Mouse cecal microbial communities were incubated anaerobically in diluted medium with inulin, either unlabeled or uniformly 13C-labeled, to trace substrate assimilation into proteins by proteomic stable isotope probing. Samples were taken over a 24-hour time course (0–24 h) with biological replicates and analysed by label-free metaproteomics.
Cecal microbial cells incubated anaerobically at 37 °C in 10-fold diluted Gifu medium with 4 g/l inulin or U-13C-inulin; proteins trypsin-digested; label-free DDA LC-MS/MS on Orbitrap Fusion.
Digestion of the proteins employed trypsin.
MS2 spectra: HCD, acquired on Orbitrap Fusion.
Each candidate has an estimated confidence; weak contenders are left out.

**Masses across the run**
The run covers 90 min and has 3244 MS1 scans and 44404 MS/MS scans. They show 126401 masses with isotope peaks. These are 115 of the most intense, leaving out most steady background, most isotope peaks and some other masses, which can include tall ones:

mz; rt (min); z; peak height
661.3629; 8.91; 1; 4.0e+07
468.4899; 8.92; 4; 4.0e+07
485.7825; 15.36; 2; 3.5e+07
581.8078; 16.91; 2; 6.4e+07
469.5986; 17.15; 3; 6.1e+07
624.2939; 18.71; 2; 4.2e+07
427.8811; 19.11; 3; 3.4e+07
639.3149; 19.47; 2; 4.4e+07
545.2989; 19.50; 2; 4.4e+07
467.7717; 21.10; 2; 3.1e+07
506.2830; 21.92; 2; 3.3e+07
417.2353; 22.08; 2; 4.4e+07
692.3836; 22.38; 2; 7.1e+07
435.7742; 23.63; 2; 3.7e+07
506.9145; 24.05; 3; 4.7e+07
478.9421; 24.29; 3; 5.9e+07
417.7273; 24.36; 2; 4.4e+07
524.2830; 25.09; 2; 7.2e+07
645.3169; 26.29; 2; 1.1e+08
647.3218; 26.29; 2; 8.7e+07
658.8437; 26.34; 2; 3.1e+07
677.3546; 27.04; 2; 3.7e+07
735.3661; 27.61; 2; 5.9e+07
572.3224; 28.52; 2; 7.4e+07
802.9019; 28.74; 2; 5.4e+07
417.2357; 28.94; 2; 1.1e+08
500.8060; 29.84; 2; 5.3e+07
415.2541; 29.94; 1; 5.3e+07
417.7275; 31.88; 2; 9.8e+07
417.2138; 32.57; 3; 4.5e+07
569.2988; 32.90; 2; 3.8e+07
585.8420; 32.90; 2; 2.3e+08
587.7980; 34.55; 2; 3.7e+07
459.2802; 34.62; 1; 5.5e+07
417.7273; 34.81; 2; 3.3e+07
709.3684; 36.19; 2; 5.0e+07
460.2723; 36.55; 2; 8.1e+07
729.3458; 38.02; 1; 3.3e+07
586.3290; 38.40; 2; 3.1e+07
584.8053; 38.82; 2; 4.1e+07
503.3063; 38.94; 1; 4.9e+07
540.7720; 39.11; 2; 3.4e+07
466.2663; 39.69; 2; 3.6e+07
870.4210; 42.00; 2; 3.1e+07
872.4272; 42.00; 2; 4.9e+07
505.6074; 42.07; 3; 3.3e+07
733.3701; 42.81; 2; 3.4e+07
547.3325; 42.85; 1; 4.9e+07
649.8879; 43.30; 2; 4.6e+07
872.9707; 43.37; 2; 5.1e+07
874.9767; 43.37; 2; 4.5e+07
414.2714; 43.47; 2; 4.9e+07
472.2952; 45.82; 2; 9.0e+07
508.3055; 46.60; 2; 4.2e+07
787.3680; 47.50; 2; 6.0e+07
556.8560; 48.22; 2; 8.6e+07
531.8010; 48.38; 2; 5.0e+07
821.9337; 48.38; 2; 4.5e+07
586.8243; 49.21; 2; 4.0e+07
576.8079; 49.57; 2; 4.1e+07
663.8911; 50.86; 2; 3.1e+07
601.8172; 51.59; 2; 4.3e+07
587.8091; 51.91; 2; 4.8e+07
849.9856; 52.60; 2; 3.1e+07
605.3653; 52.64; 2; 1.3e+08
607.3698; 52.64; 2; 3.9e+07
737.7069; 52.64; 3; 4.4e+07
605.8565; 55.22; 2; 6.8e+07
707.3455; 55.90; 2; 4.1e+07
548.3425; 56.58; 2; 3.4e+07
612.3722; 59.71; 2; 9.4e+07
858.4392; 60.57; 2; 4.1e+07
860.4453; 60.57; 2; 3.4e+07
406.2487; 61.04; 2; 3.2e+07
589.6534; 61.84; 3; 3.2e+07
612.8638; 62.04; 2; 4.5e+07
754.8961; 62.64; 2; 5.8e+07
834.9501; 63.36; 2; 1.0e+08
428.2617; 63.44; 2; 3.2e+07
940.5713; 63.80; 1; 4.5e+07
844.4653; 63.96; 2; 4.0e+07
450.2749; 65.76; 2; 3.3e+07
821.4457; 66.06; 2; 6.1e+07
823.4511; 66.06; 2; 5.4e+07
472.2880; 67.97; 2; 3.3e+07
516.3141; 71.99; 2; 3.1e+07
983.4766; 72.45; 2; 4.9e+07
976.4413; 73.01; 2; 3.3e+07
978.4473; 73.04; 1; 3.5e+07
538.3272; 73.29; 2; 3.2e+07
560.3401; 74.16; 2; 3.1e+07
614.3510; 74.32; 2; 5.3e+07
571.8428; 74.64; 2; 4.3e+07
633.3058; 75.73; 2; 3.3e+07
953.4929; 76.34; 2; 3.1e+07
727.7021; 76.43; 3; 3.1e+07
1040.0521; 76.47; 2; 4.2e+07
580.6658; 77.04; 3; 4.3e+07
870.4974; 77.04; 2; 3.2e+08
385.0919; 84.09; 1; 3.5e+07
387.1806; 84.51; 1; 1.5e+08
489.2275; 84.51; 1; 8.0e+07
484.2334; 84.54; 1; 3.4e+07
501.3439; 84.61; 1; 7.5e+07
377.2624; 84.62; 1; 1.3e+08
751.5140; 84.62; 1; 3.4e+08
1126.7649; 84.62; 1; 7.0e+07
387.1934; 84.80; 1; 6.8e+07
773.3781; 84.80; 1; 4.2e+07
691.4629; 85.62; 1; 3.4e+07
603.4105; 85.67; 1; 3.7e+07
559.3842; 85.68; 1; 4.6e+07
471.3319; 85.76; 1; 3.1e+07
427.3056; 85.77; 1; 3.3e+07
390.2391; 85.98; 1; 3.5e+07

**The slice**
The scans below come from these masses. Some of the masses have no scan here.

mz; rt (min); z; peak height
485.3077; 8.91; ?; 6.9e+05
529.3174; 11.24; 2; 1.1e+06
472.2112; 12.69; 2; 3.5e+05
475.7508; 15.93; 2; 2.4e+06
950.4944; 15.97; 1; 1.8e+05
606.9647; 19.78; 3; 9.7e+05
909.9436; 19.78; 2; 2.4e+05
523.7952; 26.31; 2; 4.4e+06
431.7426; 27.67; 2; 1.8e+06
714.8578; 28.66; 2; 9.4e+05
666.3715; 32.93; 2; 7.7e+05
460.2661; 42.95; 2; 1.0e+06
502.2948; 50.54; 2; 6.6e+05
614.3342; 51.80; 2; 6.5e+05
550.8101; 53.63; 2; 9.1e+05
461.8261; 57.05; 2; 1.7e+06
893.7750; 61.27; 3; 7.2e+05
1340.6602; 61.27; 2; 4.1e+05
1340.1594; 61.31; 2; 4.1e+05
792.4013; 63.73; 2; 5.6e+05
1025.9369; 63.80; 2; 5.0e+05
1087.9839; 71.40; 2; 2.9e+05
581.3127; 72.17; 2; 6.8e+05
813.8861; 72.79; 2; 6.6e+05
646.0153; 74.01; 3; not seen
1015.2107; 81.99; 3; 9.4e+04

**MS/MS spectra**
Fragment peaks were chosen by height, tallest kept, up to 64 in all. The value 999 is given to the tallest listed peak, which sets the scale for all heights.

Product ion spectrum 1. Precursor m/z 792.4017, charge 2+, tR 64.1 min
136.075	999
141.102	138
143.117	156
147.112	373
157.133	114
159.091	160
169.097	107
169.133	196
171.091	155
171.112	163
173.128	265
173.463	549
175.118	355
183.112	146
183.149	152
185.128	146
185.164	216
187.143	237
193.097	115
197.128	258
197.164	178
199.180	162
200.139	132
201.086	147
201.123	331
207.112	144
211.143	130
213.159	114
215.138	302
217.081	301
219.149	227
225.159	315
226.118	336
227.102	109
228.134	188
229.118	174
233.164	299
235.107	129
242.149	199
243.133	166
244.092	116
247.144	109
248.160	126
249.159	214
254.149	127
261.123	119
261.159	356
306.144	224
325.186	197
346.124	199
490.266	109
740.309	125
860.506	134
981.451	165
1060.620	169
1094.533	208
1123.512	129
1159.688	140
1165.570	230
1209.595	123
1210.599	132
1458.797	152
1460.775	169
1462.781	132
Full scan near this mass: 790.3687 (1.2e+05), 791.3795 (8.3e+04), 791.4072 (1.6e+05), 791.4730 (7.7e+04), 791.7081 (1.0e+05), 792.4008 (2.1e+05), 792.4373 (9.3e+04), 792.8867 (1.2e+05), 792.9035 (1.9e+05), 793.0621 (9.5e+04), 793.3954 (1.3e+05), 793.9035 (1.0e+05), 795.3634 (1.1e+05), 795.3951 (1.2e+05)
Explained peaks:
m/z 147.112: y1
m/z 740.309: y6
m/z 981.451: y8
m/z 1094.533: y9
m/z 1165.570: y10
m/z 306.144: b3
m/z 490.266: b5
m/z 136.075: immonium Y
Interpretation: SAFIALIQYEDGEK
Reliability: probable

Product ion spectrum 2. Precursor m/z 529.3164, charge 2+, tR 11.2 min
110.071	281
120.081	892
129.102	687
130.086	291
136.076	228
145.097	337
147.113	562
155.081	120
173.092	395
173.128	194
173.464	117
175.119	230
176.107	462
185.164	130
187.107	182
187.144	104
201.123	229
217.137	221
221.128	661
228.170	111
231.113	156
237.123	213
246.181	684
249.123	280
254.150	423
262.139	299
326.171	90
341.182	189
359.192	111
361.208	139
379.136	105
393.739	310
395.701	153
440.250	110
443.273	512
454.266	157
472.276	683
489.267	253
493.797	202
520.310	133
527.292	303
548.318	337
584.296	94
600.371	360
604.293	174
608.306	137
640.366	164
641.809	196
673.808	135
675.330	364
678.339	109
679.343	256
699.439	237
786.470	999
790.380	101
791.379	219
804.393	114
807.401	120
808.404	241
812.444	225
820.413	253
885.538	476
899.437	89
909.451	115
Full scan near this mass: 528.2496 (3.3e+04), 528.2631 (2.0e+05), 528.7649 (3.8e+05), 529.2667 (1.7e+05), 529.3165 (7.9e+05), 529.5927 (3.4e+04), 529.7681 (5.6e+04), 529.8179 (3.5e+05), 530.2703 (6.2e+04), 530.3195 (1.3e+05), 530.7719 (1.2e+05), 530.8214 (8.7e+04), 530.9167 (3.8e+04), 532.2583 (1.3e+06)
Explained peaks:
m/z 147.113: y1
m/z 246.181: y2
m/z 472.276: y4
m/z 600.371: y5
m/z 699.439: y6
m/z 786.470: y7
m/z 393.739: y7++
m/z 885.538: y8
m/z 443.273: y8++
m/z 493.797: y9++
m/z 173.092: b2
m/z 359.192: b4
m/z 812.444: b8
m/z 129.102: y1-H2O
m/z 130.086: y1-NH3
m/z 228.170: y2-H2O
m/z 454.266: y4-H2O
m/z 155.081: b2-H2O
m/z 254.150: b3-H2O
m/z 341.182: b4-H2O
m/z 440.250: b5-H2O
m/z 145.097: a2
m/z 520.310: precursor-H2O++
m/z 173.128: internal TV-CO
m/z 187.107: internal VS
m/z 201.123: internal TV
m/z 326.171: internal PEV
Interpretation: ATVSVKPEVK
Reliability: secure

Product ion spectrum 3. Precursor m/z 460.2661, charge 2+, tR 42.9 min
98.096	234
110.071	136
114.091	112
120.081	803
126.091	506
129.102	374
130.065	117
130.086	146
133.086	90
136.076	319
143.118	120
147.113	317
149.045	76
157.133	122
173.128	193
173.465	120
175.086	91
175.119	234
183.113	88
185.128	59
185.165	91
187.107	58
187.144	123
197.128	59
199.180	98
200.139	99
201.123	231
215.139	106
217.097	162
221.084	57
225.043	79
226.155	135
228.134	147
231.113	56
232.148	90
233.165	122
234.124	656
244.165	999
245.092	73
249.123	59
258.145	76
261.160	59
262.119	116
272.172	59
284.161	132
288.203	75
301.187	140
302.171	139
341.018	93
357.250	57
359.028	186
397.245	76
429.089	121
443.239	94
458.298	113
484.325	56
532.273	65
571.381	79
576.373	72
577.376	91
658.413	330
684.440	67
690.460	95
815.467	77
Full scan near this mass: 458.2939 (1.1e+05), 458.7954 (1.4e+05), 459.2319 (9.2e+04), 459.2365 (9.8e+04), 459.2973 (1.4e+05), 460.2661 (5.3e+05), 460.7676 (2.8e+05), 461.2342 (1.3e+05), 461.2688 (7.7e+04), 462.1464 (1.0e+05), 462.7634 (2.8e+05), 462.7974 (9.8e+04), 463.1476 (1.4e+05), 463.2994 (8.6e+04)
Explained peaks:
m/z 147.113: y1
m/z 244.165: y2
m/z 357.250: y3
m/z 458.298: y4
m/z 571.381: y5
m/z 658.413: y6
m/z 262.119: b2
m/z 129.102: y1-H2O
m/z 130.086: y1-NH3
m/z 226.155: y2-H2O
m/z 245.092: b2-NH3
m/z 234.124: a2
m/z 284.161: internal SIT-H2O
m/z 302.171: internal SIT
m/z 120.081: immonium F
Interpretation: FNSITIPK
Reliability: probable

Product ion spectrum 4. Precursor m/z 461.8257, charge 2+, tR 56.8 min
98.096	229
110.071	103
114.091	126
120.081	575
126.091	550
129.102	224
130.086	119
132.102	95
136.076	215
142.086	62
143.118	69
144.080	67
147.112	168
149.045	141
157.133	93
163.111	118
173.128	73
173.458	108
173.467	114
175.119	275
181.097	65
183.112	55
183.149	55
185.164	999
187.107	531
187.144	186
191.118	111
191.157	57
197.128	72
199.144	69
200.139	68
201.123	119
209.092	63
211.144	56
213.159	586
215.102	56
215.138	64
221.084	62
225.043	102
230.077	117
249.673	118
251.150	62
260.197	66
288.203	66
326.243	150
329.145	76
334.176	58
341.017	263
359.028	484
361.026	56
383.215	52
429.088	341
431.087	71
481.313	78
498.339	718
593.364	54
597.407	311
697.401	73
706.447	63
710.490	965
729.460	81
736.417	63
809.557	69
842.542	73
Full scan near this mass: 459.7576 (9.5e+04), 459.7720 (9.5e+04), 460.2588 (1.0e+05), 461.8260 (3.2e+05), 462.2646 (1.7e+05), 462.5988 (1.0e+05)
Explained peaks:
m/z 175.119: y1
m/z 288.203: y2
m/z 498.339: y4
m/z 249.673: y4++
m/z 597.407: y5
m/z 710.490: y6
m/z 809.557: y7
m/z 213.159: b2
m/z 326.243: b3
m/z 481.313: y4-NH3
m/z 185.164: a2
Interpretation: LVIVPILR
Reliability: probable

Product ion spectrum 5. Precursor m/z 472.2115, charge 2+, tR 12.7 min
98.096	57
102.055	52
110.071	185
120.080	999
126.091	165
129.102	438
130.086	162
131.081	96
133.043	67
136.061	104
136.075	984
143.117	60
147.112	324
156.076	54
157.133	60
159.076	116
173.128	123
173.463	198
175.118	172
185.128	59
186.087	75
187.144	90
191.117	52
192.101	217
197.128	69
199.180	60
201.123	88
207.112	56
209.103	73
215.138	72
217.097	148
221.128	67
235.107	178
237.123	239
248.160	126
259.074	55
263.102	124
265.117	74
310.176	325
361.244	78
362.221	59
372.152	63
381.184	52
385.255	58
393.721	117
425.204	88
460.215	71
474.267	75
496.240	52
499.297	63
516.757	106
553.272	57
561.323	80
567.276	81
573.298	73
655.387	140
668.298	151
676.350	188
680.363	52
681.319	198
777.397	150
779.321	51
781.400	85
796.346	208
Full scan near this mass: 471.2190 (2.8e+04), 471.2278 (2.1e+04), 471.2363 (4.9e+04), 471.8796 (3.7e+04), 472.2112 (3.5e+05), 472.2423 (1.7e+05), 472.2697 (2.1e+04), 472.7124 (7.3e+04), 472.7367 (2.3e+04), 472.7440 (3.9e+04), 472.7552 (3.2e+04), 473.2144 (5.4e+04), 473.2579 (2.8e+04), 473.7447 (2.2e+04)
Explained peaks:
m/z 147.112: y1
m/z 310.176: y2
m/z 425.204: y3
m/z 496.240: y4
m/z 567.276: y5
m/z 681.319: y6
m/z 796.346: y7
m/z 263.102: b2
m/z 129.102: y1-H2O
m/z 130.086: y1-NH3
m/z 779.321: y7-NH3
m/z 235.107: a2
m/z 186.087: internal NA
m/z 372.152: internal DNAA
m/z 120.080: immonium F
m/z 136.075: immonium Y
Interpretation: FDNAADYK
Reliability: secure

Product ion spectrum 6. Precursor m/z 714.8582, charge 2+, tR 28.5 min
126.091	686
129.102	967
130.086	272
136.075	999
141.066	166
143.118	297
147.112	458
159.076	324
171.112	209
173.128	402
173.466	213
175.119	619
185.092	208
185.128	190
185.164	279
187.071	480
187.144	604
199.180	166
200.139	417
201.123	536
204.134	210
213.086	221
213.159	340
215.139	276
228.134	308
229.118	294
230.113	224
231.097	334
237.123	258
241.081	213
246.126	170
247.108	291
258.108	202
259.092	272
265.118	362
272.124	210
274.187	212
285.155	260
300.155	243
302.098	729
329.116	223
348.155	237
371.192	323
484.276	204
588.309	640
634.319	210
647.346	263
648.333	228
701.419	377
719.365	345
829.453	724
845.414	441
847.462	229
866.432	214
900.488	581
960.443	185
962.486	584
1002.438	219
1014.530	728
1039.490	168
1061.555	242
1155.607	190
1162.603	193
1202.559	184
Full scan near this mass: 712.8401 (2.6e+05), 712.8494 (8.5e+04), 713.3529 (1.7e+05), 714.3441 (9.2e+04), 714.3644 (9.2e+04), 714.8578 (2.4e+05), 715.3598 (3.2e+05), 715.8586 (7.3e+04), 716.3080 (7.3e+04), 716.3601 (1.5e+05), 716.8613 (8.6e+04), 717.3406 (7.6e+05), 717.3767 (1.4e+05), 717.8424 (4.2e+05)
Explained peaks:
m/z 175.119: y1
m/z 274.187: y2
m/z 588.309: y5
m/z 829.453: y7
m/z 900.488: y8
m/z 1014.530: y9
m/z 187.071: b2
m/z 302.098: b3
m/z 159.076: a2
Interpretation: GEDLNALQGQEVR
Reliability: secure

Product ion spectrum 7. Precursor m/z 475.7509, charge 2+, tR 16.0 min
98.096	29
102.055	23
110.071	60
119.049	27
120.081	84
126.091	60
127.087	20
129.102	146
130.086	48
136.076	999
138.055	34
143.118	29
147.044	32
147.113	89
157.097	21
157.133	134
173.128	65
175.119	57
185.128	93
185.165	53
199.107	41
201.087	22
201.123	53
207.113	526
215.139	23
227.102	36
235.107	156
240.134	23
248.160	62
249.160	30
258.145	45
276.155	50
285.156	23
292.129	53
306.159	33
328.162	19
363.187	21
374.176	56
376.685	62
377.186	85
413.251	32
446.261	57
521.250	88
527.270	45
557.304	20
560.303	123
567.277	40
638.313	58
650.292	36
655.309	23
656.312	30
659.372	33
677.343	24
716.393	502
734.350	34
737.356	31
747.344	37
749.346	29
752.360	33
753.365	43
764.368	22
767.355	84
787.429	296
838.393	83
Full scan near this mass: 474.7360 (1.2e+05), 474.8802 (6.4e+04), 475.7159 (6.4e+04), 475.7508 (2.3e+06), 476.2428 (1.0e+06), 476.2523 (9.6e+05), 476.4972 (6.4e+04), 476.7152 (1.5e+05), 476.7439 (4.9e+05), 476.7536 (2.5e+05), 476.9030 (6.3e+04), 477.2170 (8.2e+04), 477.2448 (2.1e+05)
Explained peaks:
m/z 147.113: y1
m/z 276.155: y2
m/z 363.187: y3
m/z 567.277: y5
m/z 638.313: y6
m/z 185.128: b2
m/z 129.102: y1-H2O
m/z 130.086: y1-NH3
m/z 258.145: y2-H2O
m/z 749.346: y8-NH3
m/z 157.133: a2
m/z 102.055: immonium E
m/z 120.081: immonium F
Interpretation: LAAGAGFSEK
Reliability: probable

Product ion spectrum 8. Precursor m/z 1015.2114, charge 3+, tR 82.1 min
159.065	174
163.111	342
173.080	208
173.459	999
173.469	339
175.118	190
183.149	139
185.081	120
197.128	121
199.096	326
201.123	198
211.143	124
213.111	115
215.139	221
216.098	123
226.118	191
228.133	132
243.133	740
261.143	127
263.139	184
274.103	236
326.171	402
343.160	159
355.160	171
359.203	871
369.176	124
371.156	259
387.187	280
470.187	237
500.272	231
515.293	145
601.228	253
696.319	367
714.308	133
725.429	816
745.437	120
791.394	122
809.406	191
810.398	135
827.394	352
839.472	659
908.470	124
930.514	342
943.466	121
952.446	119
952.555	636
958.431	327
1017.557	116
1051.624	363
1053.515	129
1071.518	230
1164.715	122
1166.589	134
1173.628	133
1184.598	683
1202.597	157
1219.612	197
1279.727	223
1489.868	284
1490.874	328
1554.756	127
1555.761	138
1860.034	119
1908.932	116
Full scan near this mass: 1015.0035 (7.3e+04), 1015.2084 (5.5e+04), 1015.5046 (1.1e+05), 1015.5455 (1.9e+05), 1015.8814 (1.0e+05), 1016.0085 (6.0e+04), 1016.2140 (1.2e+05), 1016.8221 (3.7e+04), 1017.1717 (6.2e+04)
Explained peaks:
m/z 175.118: y1
m/z 359.203: y3
m/z 515.293: y5
m/z 725.429: y7
m/z 839.472: y8
m/z 952.555: y9
m/z 1051.624: y10
m/z 1164.715: y11
m/z 1279.727: y12
m/z 1489.868: y14
m/z 745.437: y14++
m/z 1554.756: b14
m/z 326.171: internal LPN[Deamidated]
m/z 1490.874: y14 isotope
m/z 1555.761: b14 isotope
Interpretation: VLPAEDMPYLPN[Deamidated]GRPLDIVLNPLGVPSR
Reliability: probable

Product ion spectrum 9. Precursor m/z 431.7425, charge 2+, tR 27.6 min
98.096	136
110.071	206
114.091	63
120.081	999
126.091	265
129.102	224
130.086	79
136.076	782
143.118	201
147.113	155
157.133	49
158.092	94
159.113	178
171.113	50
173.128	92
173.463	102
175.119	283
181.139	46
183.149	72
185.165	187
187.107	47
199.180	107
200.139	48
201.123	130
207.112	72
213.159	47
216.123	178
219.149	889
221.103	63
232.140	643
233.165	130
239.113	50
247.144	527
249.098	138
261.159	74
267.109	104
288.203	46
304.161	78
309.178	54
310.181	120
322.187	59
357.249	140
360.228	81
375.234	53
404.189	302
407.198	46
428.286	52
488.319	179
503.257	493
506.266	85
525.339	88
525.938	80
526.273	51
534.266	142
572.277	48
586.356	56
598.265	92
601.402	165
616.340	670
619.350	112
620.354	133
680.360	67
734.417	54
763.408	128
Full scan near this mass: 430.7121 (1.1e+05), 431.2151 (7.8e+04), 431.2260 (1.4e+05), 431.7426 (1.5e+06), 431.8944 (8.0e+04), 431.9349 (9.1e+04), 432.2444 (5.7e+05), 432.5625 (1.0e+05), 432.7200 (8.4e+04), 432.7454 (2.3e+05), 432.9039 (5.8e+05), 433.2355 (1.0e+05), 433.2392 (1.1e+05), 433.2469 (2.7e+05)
Explained peaks:
m/z 175.119: y1
m/z 232.140: y2
m/z 404.189: y4
m/z 503.257: y5
m/z 616.340: y6
m/z 247.144: b2
m/z 360.228: b3
m/z 158.092: y1-NH3
m/z 219.149: a2
m/z 185.165: internal VL-CO
m/z 213.159: internal VL
m/z 120.081: immonium F
Interpretation: FVLVGDGR
Reliability: uncertain
Other contenders: VFLVGDGR [outside chance]

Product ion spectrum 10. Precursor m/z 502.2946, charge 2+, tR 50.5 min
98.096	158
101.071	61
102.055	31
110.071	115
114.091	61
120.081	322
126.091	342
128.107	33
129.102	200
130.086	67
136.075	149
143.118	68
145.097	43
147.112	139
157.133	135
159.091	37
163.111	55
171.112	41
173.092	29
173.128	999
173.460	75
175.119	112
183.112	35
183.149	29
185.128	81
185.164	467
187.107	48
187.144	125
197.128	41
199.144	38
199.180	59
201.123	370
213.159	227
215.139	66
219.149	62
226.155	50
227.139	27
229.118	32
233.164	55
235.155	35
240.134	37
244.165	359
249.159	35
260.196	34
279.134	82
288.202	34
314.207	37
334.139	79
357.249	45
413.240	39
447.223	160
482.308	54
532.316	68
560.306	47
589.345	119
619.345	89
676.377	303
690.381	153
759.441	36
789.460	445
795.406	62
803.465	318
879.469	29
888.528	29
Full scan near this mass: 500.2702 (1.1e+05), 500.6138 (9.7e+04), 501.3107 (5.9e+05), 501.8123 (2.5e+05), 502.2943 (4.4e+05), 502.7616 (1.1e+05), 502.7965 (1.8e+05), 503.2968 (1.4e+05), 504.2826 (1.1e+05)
Explained peaks: nothing assigned
Interpretation: unknown

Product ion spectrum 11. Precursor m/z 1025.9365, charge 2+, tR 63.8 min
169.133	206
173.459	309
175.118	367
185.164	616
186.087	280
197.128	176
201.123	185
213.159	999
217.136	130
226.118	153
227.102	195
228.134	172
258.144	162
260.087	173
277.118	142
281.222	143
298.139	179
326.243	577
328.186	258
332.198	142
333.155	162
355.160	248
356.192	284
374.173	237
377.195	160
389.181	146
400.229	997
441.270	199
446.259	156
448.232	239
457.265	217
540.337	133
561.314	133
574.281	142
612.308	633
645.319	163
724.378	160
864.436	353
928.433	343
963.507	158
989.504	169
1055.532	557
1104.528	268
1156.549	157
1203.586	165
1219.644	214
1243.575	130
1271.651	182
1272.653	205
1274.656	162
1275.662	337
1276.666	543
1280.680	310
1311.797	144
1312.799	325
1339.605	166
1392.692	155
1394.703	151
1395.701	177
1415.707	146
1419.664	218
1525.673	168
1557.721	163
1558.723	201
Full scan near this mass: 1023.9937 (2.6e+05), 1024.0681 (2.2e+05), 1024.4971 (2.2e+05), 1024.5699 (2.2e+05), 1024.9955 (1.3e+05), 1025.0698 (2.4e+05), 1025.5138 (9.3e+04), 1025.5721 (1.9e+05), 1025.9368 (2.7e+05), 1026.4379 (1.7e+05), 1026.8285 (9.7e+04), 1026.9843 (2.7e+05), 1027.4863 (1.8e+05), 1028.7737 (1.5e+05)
Explained peaks:
m/z 175.118: y1
m/z 377.195: y3
m/z 448.232: y4
m/z 561.314: y5
m/z 724.378: y6
m/z 928.433: y8
m/z 1156.549: y10
m/z 1243.575: y11
m/z 186.087: b2
m/z 333.155: b3
m/z 864.436: y8-CH4SO
m/z 963.507: y9-CH4SO
m/z 1339.605: y12-CH4SO
m/z 1525.673: y14-CH4SO
Interpretation: ANFEGEC[Carbamidomethyl]SEVGM[Oxidation]YLAMAR
Reliability: probable

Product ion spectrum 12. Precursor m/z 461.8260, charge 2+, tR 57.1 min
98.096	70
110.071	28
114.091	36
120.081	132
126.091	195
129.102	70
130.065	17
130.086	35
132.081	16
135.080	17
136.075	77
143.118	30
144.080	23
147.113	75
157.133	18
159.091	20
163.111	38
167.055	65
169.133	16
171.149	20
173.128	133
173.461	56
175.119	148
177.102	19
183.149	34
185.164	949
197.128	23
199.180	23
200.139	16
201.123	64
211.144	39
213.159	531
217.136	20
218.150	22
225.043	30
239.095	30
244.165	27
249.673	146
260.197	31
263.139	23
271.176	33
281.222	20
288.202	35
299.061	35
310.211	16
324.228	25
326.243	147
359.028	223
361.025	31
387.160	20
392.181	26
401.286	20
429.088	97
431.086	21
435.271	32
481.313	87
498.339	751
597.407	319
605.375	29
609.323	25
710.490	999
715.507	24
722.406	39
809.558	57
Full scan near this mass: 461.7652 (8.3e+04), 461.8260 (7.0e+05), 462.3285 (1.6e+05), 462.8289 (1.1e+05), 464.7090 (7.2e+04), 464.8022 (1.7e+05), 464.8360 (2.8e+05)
Same precursor as scan 4 and at about the same time. Recurring here: scan 4's b3, y1, y2, y4, y4++, y5, y6 and y7.
Explained peaks:
m/z 175.119: y1
m/z 288.202: y2
m/z 401.286: y3
m/z 498.339: y4
m/z 249.673: y4++
m/z 597.407: y5
m/z 710.490: y6
m/z 809.558: y7
m/z 213.159: b2
m/z 326.243: b3
m/z 271.176: y2-NH3
m/z 481.313: y4-NH3
m/z 185.164: a2
m/z 169.133: internal VP-CO
m/z 183.149: internal PI-CO
m/z 197.128: internal VP
m/z 211.144: internal PI
m/z 310.211: internal IVP
m/z 324.228: internal PIL
Interpretation: LVIVPILR
Reliability: probable

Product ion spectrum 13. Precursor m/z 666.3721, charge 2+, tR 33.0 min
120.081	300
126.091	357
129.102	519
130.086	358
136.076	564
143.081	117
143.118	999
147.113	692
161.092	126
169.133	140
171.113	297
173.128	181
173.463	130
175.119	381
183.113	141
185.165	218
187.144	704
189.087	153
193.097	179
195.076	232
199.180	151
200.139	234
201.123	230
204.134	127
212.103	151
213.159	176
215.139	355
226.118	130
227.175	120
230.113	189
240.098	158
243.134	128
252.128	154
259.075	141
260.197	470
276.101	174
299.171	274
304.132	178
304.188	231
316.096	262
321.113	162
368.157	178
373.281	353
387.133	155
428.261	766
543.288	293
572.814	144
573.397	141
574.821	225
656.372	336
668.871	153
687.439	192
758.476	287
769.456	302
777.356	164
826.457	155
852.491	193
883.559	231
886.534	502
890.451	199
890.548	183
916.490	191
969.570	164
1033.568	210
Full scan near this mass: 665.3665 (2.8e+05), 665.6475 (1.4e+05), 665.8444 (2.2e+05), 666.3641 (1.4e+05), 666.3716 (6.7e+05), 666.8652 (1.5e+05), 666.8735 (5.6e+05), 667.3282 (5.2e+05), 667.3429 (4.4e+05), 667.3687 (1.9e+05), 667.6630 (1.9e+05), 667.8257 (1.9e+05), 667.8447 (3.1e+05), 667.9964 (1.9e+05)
Explained peaks:
m/z 147.113: y1
m/z 260.197: y2
m/z 373.281: y3
m/z 573.397: y5
m/z 687.439: y6
m/z 758.476: y7
m/z 886.534: y9
m/z 1033.568: y10
m/z 171.113: b2
m/z 299.171: b3
m/z 129.102: y1-H2O
m/z 130.086: y1-NH3
m/z 969.570: y10-CH4SO
m/z 143.118: a2
m/z 276.101: internal M[Oxidation]GA
Interpretation: GIQM[Oxidation]GAANSILIK
Reliability: secure

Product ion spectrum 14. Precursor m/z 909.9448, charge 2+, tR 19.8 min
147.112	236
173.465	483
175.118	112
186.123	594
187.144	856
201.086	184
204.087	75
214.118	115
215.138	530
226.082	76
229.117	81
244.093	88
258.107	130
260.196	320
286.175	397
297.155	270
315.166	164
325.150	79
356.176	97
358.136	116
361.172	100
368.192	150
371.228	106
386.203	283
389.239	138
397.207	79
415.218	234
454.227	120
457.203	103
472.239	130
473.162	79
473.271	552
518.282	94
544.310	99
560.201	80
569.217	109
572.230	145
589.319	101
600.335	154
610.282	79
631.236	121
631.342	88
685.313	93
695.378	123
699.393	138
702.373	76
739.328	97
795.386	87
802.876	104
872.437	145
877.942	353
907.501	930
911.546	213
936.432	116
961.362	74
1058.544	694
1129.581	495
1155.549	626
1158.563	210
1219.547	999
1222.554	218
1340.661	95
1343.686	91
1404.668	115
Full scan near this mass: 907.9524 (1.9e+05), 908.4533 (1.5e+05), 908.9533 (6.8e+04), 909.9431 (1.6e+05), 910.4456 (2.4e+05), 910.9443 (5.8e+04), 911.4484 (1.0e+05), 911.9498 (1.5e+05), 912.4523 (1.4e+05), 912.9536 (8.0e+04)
Explained peaks:
m/z 147.112: y1
m/z 260.196: y2
m/z 389.239: y3
m/z 518.282: y4
m/z 589.319: y5
m/z 936.432: y8
m/z 1219.547: y11
m/z 610.282: y11++
m/z 1404.668: y13
m/z 802.876: y15++
m/z 215.138: b2
m/z 286.175: b3
m/z 415.218: b4
m/z 472.239: b5
m/z 600.335: b6
m/z 371.228: y3-H2O
m/z 872.437: y8-CH4SO
m/z 1155.549: y11-CH4SO
m/z 1340.661: y13-CH4SO
m/z 397.207: b4-H2O
m/z 454.227: b5-H2O
m/z 187.144: a2
m/z 877.942: precursor-CH4SO++
m/z 258.107: internal AEG
m/z 297.155: internal EGK-H2O
m/z 315.166: internal EGK
m/z 386.203: internal AEGK
m/z 560.201: internal PADM[Oxidation]E
m/z 631.236: internal PADM[Oxidation]EA
Interpretation: TIAEGKPADM[Oxidation]EAAEELK
Reliability: secure

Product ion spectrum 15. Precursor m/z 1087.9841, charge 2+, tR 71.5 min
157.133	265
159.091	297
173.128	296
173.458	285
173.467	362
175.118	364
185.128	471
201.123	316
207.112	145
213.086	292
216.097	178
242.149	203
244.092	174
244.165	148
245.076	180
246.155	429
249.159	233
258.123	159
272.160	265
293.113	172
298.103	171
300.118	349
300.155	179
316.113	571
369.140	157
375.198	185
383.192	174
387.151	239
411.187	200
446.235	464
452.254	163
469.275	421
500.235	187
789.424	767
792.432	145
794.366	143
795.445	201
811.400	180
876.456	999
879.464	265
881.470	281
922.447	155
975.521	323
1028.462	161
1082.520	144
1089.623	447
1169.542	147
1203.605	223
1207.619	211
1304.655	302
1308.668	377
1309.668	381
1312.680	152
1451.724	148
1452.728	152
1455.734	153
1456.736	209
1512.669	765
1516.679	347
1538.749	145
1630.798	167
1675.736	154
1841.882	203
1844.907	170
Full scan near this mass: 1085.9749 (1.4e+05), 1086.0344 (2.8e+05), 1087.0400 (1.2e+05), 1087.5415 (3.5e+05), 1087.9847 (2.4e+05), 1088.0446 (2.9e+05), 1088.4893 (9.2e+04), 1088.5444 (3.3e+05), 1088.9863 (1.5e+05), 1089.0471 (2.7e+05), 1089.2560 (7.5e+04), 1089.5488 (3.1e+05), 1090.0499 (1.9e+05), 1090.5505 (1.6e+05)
Explained peaks:
m/z 811.400: y6
m/z 1082.520: y9
m/z 1169.542: y10
m/z 1512.669: y13
m/z 1675.736: y14
m/z 245.076: b2
m/z 316.113: b3
m/z 500.235: b5
m/z 298.103: b3-H2O
m/z 411.187: b4-H2O
Interpretation: EDAIAYPDMSGVDQYMEIK
Reliability: uncertain
Other contenders: EDAIAYPDMSGVDQYMELK [uncertain]

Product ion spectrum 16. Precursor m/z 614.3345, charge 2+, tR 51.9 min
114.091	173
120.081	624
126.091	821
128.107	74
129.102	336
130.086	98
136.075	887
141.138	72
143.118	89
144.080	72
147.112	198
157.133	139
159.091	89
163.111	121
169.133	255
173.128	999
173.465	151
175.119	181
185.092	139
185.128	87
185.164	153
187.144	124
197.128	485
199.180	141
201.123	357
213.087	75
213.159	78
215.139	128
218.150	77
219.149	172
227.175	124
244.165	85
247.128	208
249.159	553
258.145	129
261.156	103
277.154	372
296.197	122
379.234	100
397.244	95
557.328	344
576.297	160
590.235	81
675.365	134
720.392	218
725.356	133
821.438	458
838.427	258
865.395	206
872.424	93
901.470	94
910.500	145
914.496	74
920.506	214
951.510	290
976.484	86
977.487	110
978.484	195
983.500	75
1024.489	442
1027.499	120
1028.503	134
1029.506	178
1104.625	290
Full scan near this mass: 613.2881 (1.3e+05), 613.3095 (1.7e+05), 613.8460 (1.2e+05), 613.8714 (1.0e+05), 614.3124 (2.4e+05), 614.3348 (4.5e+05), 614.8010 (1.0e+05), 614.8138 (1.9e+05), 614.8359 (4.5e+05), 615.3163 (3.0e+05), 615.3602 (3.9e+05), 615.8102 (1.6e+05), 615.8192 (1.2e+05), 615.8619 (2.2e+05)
Explained peaks:
m/z 147.112: y1
m/z 261.156: y2
m/z 576.297: y5
m/z 675.365: y6
m/z 838.427: y7
m/z 951.510: y8
m/z 277.154: b2
m/z 129.102: y1-H2O
m/z 130.086: y1-NH3
m/z 249.159: a2
m/z 136.075: immonium Y
Interpretation: YLIYVSLN[Deamidated]NK
Reliability: favoured
Other contenders: YLIYVSLNN[Deamidated]K [outside chance]

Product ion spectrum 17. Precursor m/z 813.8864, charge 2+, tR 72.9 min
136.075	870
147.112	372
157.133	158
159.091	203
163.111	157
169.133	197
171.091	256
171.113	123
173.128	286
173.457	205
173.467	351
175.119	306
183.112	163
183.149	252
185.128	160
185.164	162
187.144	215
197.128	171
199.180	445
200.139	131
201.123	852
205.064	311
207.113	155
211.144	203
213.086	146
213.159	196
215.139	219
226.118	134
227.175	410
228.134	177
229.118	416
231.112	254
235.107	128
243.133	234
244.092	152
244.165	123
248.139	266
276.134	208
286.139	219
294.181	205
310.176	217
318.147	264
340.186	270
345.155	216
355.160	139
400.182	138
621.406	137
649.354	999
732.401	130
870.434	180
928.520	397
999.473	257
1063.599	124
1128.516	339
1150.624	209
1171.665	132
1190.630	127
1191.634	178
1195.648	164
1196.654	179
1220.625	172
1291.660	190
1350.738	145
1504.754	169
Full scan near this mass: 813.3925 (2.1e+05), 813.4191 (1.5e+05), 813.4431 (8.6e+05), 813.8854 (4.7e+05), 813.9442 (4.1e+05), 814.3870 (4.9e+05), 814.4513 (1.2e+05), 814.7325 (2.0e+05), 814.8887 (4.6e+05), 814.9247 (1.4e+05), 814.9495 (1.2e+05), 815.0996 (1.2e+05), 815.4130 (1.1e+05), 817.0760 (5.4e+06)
Explained peaks:
m/z 147.112: y1
m/z 294.181: y2
m/z 870.434: y7
m/z 999.473: y8
m/z 1128.516: y9
m/z 229.118: b2
m/z 286.139: b3
m/z 400.182: b4
m/z 201.123: a2
m/z 136.075: immonium Y
Interpretation: DLGNVEEAYNEVFK
Reliability: secure

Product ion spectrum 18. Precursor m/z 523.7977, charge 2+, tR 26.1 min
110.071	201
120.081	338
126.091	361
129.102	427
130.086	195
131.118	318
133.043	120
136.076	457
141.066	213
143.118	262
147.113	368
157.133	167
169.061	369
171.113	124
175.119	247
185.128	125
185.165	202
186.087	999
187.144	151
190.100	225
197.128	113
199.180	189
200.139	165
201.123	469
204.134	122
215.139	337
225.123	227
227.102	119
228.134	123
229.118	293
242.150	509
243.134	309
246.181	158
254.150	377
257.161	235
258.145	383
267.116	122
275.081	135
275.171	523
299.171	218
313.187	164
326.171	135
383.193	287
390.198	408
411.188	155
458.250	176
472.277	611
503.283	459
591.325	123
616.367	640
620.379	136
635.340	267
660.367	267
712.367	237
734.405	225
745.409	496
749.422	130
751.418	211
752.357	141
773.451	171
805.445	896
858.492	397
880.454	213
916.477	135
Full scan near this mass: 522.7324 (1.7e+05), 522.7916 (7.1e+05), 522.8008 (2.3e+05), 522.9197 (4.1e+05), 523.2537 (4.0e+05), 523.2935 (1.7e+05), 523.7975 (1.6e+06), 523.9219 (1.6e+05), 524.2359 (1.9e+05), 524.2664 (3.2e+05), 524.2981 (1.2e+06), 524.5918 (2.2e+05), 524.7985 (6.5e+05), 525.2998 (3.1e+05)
Explained peaks:
m/z 147.113: y1
m/z 246.181: y2
m/z 472.277: y4
m/z 635.340: y5
m/z 734.405: y6
m/z 805.445: y7
m/z 242.150: b2
m/z 313.187: b3
m/z 129.102: y1-H2O
m/z 130.086: y1-NH3
m/z 916.477: y8-NH3
m/z 458.250: y8-H2O++
m/z 225.123: b2-NH3
m/z 299.171: internal QAV
m/z 326.171: internal PEV
m/z 136.076: immonium Y
Interpretation: LQAVYPEVK
Reliability: secure

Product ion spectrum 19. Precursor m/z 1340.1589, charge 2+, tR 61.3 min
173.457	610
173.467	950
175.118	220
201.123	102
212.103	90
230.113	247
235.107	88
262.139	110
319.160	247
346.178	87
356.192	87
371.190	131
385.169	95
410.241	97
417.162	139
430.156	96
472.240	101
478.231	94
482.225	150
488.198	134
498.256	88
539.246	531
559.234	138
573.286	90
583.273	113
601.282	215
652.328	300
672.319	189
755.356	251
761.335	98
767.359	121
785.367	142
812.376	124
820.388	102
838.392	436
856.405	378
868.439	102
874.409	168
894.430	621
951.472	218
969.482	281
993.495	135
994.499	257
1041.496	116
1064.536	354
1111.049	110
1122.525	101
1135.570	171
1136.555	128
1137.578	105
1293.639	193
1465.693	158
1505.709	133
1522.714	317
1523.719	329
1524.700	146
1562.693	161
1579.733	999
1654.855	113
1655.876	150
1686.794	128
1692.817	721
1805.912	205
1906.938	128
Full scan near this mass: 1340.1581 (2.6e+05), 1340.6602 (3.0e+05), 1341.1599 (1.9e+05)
Explained peaks:
m/z 262.139: y2
m/z 319.160: y3
m/z 482.225: y4
m/z 539.246: y5
m/z 652.328: y6
m/z 894.430: y8
m/z 993.495: y9
m/z 1064.536: y10
m/z 1135.570: y11
m/z 1293.639: y13
m/z 1465.693: y15
m/z 1522.714: y16
m/z 1579.733: y17
m/z 1692.817: y18
m/z 1805.912: y19
m/z 1906.938: y20
m/z 601.282: b6
m/z 672.319: b7
m/z 874.409: b9
m/z 1562.693: y17-NH3
m/z 838.392: y18-NH3++
m/z 583.273: b6-H2O
m/z 755.356: b8-H2O
m/z 856.405: b9-H2O
m/z 969.482: b10-H2O
m/z 573.286: a6
m/z 212.103: internal SAA-H2O
m/z 230.113: internal SAA
m/z 356.192: internal NQL
m/z 417.162: internal AETD
m/z 1523.719: y16 isotope
Interpretation: ALAETDATTIIGGGDSAAAVNQLGYGDK
Reliability: secure

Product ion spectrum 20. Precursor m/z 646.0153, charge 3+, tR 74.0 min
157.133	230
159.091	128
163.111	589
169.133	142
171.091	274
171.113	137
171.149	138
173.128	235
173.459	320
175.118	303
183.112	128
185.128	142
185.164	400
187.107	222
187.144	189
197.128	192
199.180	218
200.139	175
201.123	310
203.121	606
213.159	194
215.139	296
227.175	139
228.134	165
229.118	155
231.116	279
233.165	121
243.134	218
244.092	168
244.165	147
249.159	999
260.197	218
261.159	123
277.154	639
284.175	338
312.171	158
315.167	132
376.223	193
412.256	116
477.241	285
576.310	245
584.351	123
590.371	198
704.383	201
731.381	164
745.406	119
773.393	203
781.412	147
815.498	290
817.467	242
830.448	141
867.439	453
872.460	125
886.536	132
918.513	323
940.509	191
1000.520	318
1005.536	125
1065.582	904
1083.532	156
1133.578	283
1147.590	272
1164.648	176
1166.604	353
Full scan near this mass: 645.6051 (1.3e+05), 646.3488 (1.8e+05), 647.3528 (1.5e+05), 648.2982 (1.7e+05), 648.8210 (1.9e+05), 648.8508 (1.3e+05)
Explained peaks:
m/z 773.393: y7
m/z 872.460: y8
m/z 1000.520: y10
m/z 1147.590: y11
m/z 731.381: y15++
m/z 830.448: y17++
m/z 277.154: b2
m/z 376.223: b3
m/z 200.139: y2-H2O
m/z 201.123: y2-NH3
m/z 918.513: b9-H2O
m/z 249.159: a2
m/z 228.134: internal GAV
m/z 315.167: internal GSGL
Interpretation: YLVVGSGLFGAVFAHEAAK
Reliability: probable

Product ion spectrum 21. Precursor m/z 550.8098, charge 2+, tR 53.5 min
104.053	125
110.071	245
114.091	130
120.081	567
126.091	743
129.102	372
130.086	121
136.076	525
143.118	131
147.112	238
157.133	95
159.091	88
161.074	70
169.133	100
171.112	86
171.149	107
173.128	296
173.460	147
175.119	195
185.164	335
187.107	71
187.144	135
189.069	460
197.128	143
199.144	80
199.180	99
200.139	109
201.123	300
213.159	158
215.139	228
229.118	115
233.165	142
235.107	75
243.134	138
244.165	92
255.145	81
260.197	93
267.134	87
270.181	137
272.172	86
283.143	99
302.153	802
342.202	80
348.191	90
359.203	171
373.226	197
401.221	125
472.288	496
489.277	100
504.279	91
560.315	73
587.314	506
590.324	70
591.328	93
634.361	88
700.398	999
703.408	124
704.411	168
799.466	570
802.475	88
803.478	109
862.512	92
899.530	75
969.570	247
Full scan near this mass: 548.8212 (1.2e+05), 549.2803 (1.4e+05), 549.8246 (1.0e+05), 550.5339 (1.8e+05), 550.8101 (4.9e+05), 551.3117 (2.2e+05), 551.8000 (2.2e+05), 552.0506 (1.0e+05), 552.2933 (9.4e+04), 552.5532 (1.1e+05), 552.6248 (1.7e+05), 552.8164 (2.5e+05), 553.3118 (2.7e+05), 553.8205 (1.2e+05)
Explained peaks:
m/z 175.119: y1
m/z 272.172: y2
m/z 359.203: y3
m/z 472.288: y4
m/z 587.314: y5
m/z 700.398: y6
m/z 799.466: y7
m/z 969.570: y9
m/z 189.069: b2
m/z 302.153: b3
m/z 401.221: b4
m/z 255.145: y2-NH3
m/z 161.074: a2
m/z 373.226: a4
m/z 270.181: internal GLV
m/z 342.202: internal LDI
m/z 104.053: immonium M
Interpretation: MGLVLDISPR
Reliability: secure

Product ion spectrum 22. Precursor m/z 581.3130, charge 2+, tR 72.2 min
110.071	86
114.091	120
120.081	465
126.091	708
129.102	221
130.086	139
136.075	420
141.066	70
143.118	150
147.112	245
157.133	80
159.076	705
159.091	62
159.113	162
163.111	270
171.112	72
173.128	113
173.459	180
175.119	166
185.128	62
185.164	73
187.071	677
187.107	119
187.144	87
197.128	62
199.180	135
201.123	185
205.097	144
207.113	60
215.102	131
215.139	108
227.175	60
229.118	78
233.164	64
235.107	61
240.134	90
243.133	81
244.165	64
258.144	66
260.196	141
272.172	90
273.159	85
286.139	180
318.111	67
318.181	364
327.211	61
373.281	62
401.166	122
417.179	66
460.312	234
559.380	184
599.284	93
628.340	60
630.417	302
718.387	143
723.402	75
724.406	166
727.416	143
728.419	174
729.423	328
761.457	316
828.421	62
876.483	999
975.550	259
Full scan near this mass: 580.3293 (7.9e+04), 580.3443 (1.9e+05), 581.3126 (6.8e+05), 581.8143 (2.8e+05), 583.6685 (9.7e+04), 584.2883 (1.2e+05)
Explained peaks:
m/z 147.112: y1
m/z 260.196: y2
m/z 373.281: y3
m/z 460.312: y4
m/z 559.380: y5
m/z 630.417: y6
m/z 761.457: y7
m/z 876.483: y8
m/z 975.550: y9
m/z 187.071: b2
m/z 286.139: b3
m/z 401.166: b4
m/z 129.102: y1-H2O
m/z 130.086: y1-NH3
m/z 159.076: a2
m/z 258.144: a3
m/z 318.111: internal DMA
m/z 417.179: internal AVDM
Interpretation: DAVDMAVSLLK
Reliability: secure

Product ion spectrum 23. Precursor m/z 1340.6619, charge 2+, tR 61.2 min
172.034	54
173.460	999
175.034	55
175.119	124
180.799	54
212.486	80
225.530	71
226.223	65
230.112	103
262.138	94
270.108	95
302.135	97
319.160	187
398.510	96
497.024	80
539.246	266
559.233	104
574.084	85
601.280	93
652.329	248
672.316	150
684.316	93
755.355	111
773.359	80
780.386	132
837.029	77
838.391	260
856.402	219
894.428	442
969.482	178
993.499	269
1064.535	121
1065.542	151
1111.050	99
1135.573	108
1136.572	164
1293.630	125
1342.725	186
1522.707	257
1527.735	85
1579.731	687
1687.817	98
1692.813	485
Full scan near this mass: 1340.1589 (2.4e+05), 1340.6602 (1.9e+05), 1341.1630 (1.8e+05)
Explained peaks:
m/z 262.138: y2
m/z 319.160: y3
m/z 539.246: y5
m/z 652.329: y6
m/z 780.386: y7
m/z 894.428: y8
m/z 993.499: y9
m/z 1064.535: y10
m/z 1135.573: y11
m/z 1293.630: y13
m/z 1522.707: y16
m/z 1579.731: y17
m/z 1692.813: y18
m/z 601.280: b6
m/z 672.316: b7
m/z 773.359: b8
m/z 302.135: y3-NH3
m/z 838.391: y18-NH3++
m/z 755.355: b8-H2O
m/z 856.402: b9-H2O
m/z 969.482: b10-H2O
m/z 230.112: internal SAA
m/z 1065.542: y10 isotope
m/z 1136.572: y11 isotope
Interpretation: ALAETDATTIIGGGDSAAAVNQLGYGDK as its M+1 isotope
Reliability: secure

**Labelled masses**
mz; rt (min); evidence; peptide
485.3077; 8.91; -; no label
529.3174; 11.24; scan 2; ATVSVKPEVK
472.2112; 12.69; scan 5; FDNAADYK
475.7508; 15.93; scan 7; LAAGAGFSEK
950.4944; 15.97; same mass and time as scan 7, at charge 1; LAAGAGFSEK
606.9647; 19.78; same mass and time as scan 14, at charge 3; TIAEGKPADM[Oxidation]EAAEELK
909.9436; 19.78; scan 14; TIAEGKPADM[Oxidation]EAAEELK
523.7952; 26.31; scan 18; LQAVYPEVK
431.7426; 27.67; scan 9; FVLVGDGR (only a guess)
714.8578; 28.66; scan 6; GEDLNALQGQEVR
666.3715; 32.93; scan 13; GIQM[Oxidation]GAANSILIK
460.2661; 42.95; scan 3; FNSITIPK
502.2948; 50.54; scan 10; no label
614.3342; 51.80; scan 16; YLIYVSLN[Deamidated]NK (site uncertain)
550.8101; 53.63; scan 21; MGLVLDISPR
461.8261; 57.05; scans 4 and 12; LVIVPILR
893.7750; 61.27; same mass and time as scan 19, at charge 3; ALAETDATTIIGGGDSAAAVNQLGYGDK
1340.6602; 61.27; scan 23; ALAETDATTIIGGGDSAAAVNQLGYGDK as its M+1 isotope
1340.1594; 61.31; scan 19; ALAETDATTIIGGGDSAAAVNQLGYGDK
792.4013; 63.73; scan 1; SAFIALIQYEDGEK
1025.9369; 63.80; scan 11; ANFEGEC[Carbamidomethyl]SEVGM[Oxidation]YLAMAR
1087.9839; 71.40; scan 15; EDAIAYPDMSGVDQYMEIK (I or L uncertain)
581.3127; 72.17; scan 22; DAVDMAVSLLK
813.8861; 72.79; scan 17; DLGNVEEAYNEVFK
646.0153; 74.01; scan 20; YLVVGSGLFGAVFAHEAAK
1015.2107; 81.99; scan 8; VLPAEDMPYLPN[Deamidated]GRPLDIVLNPLGVPSR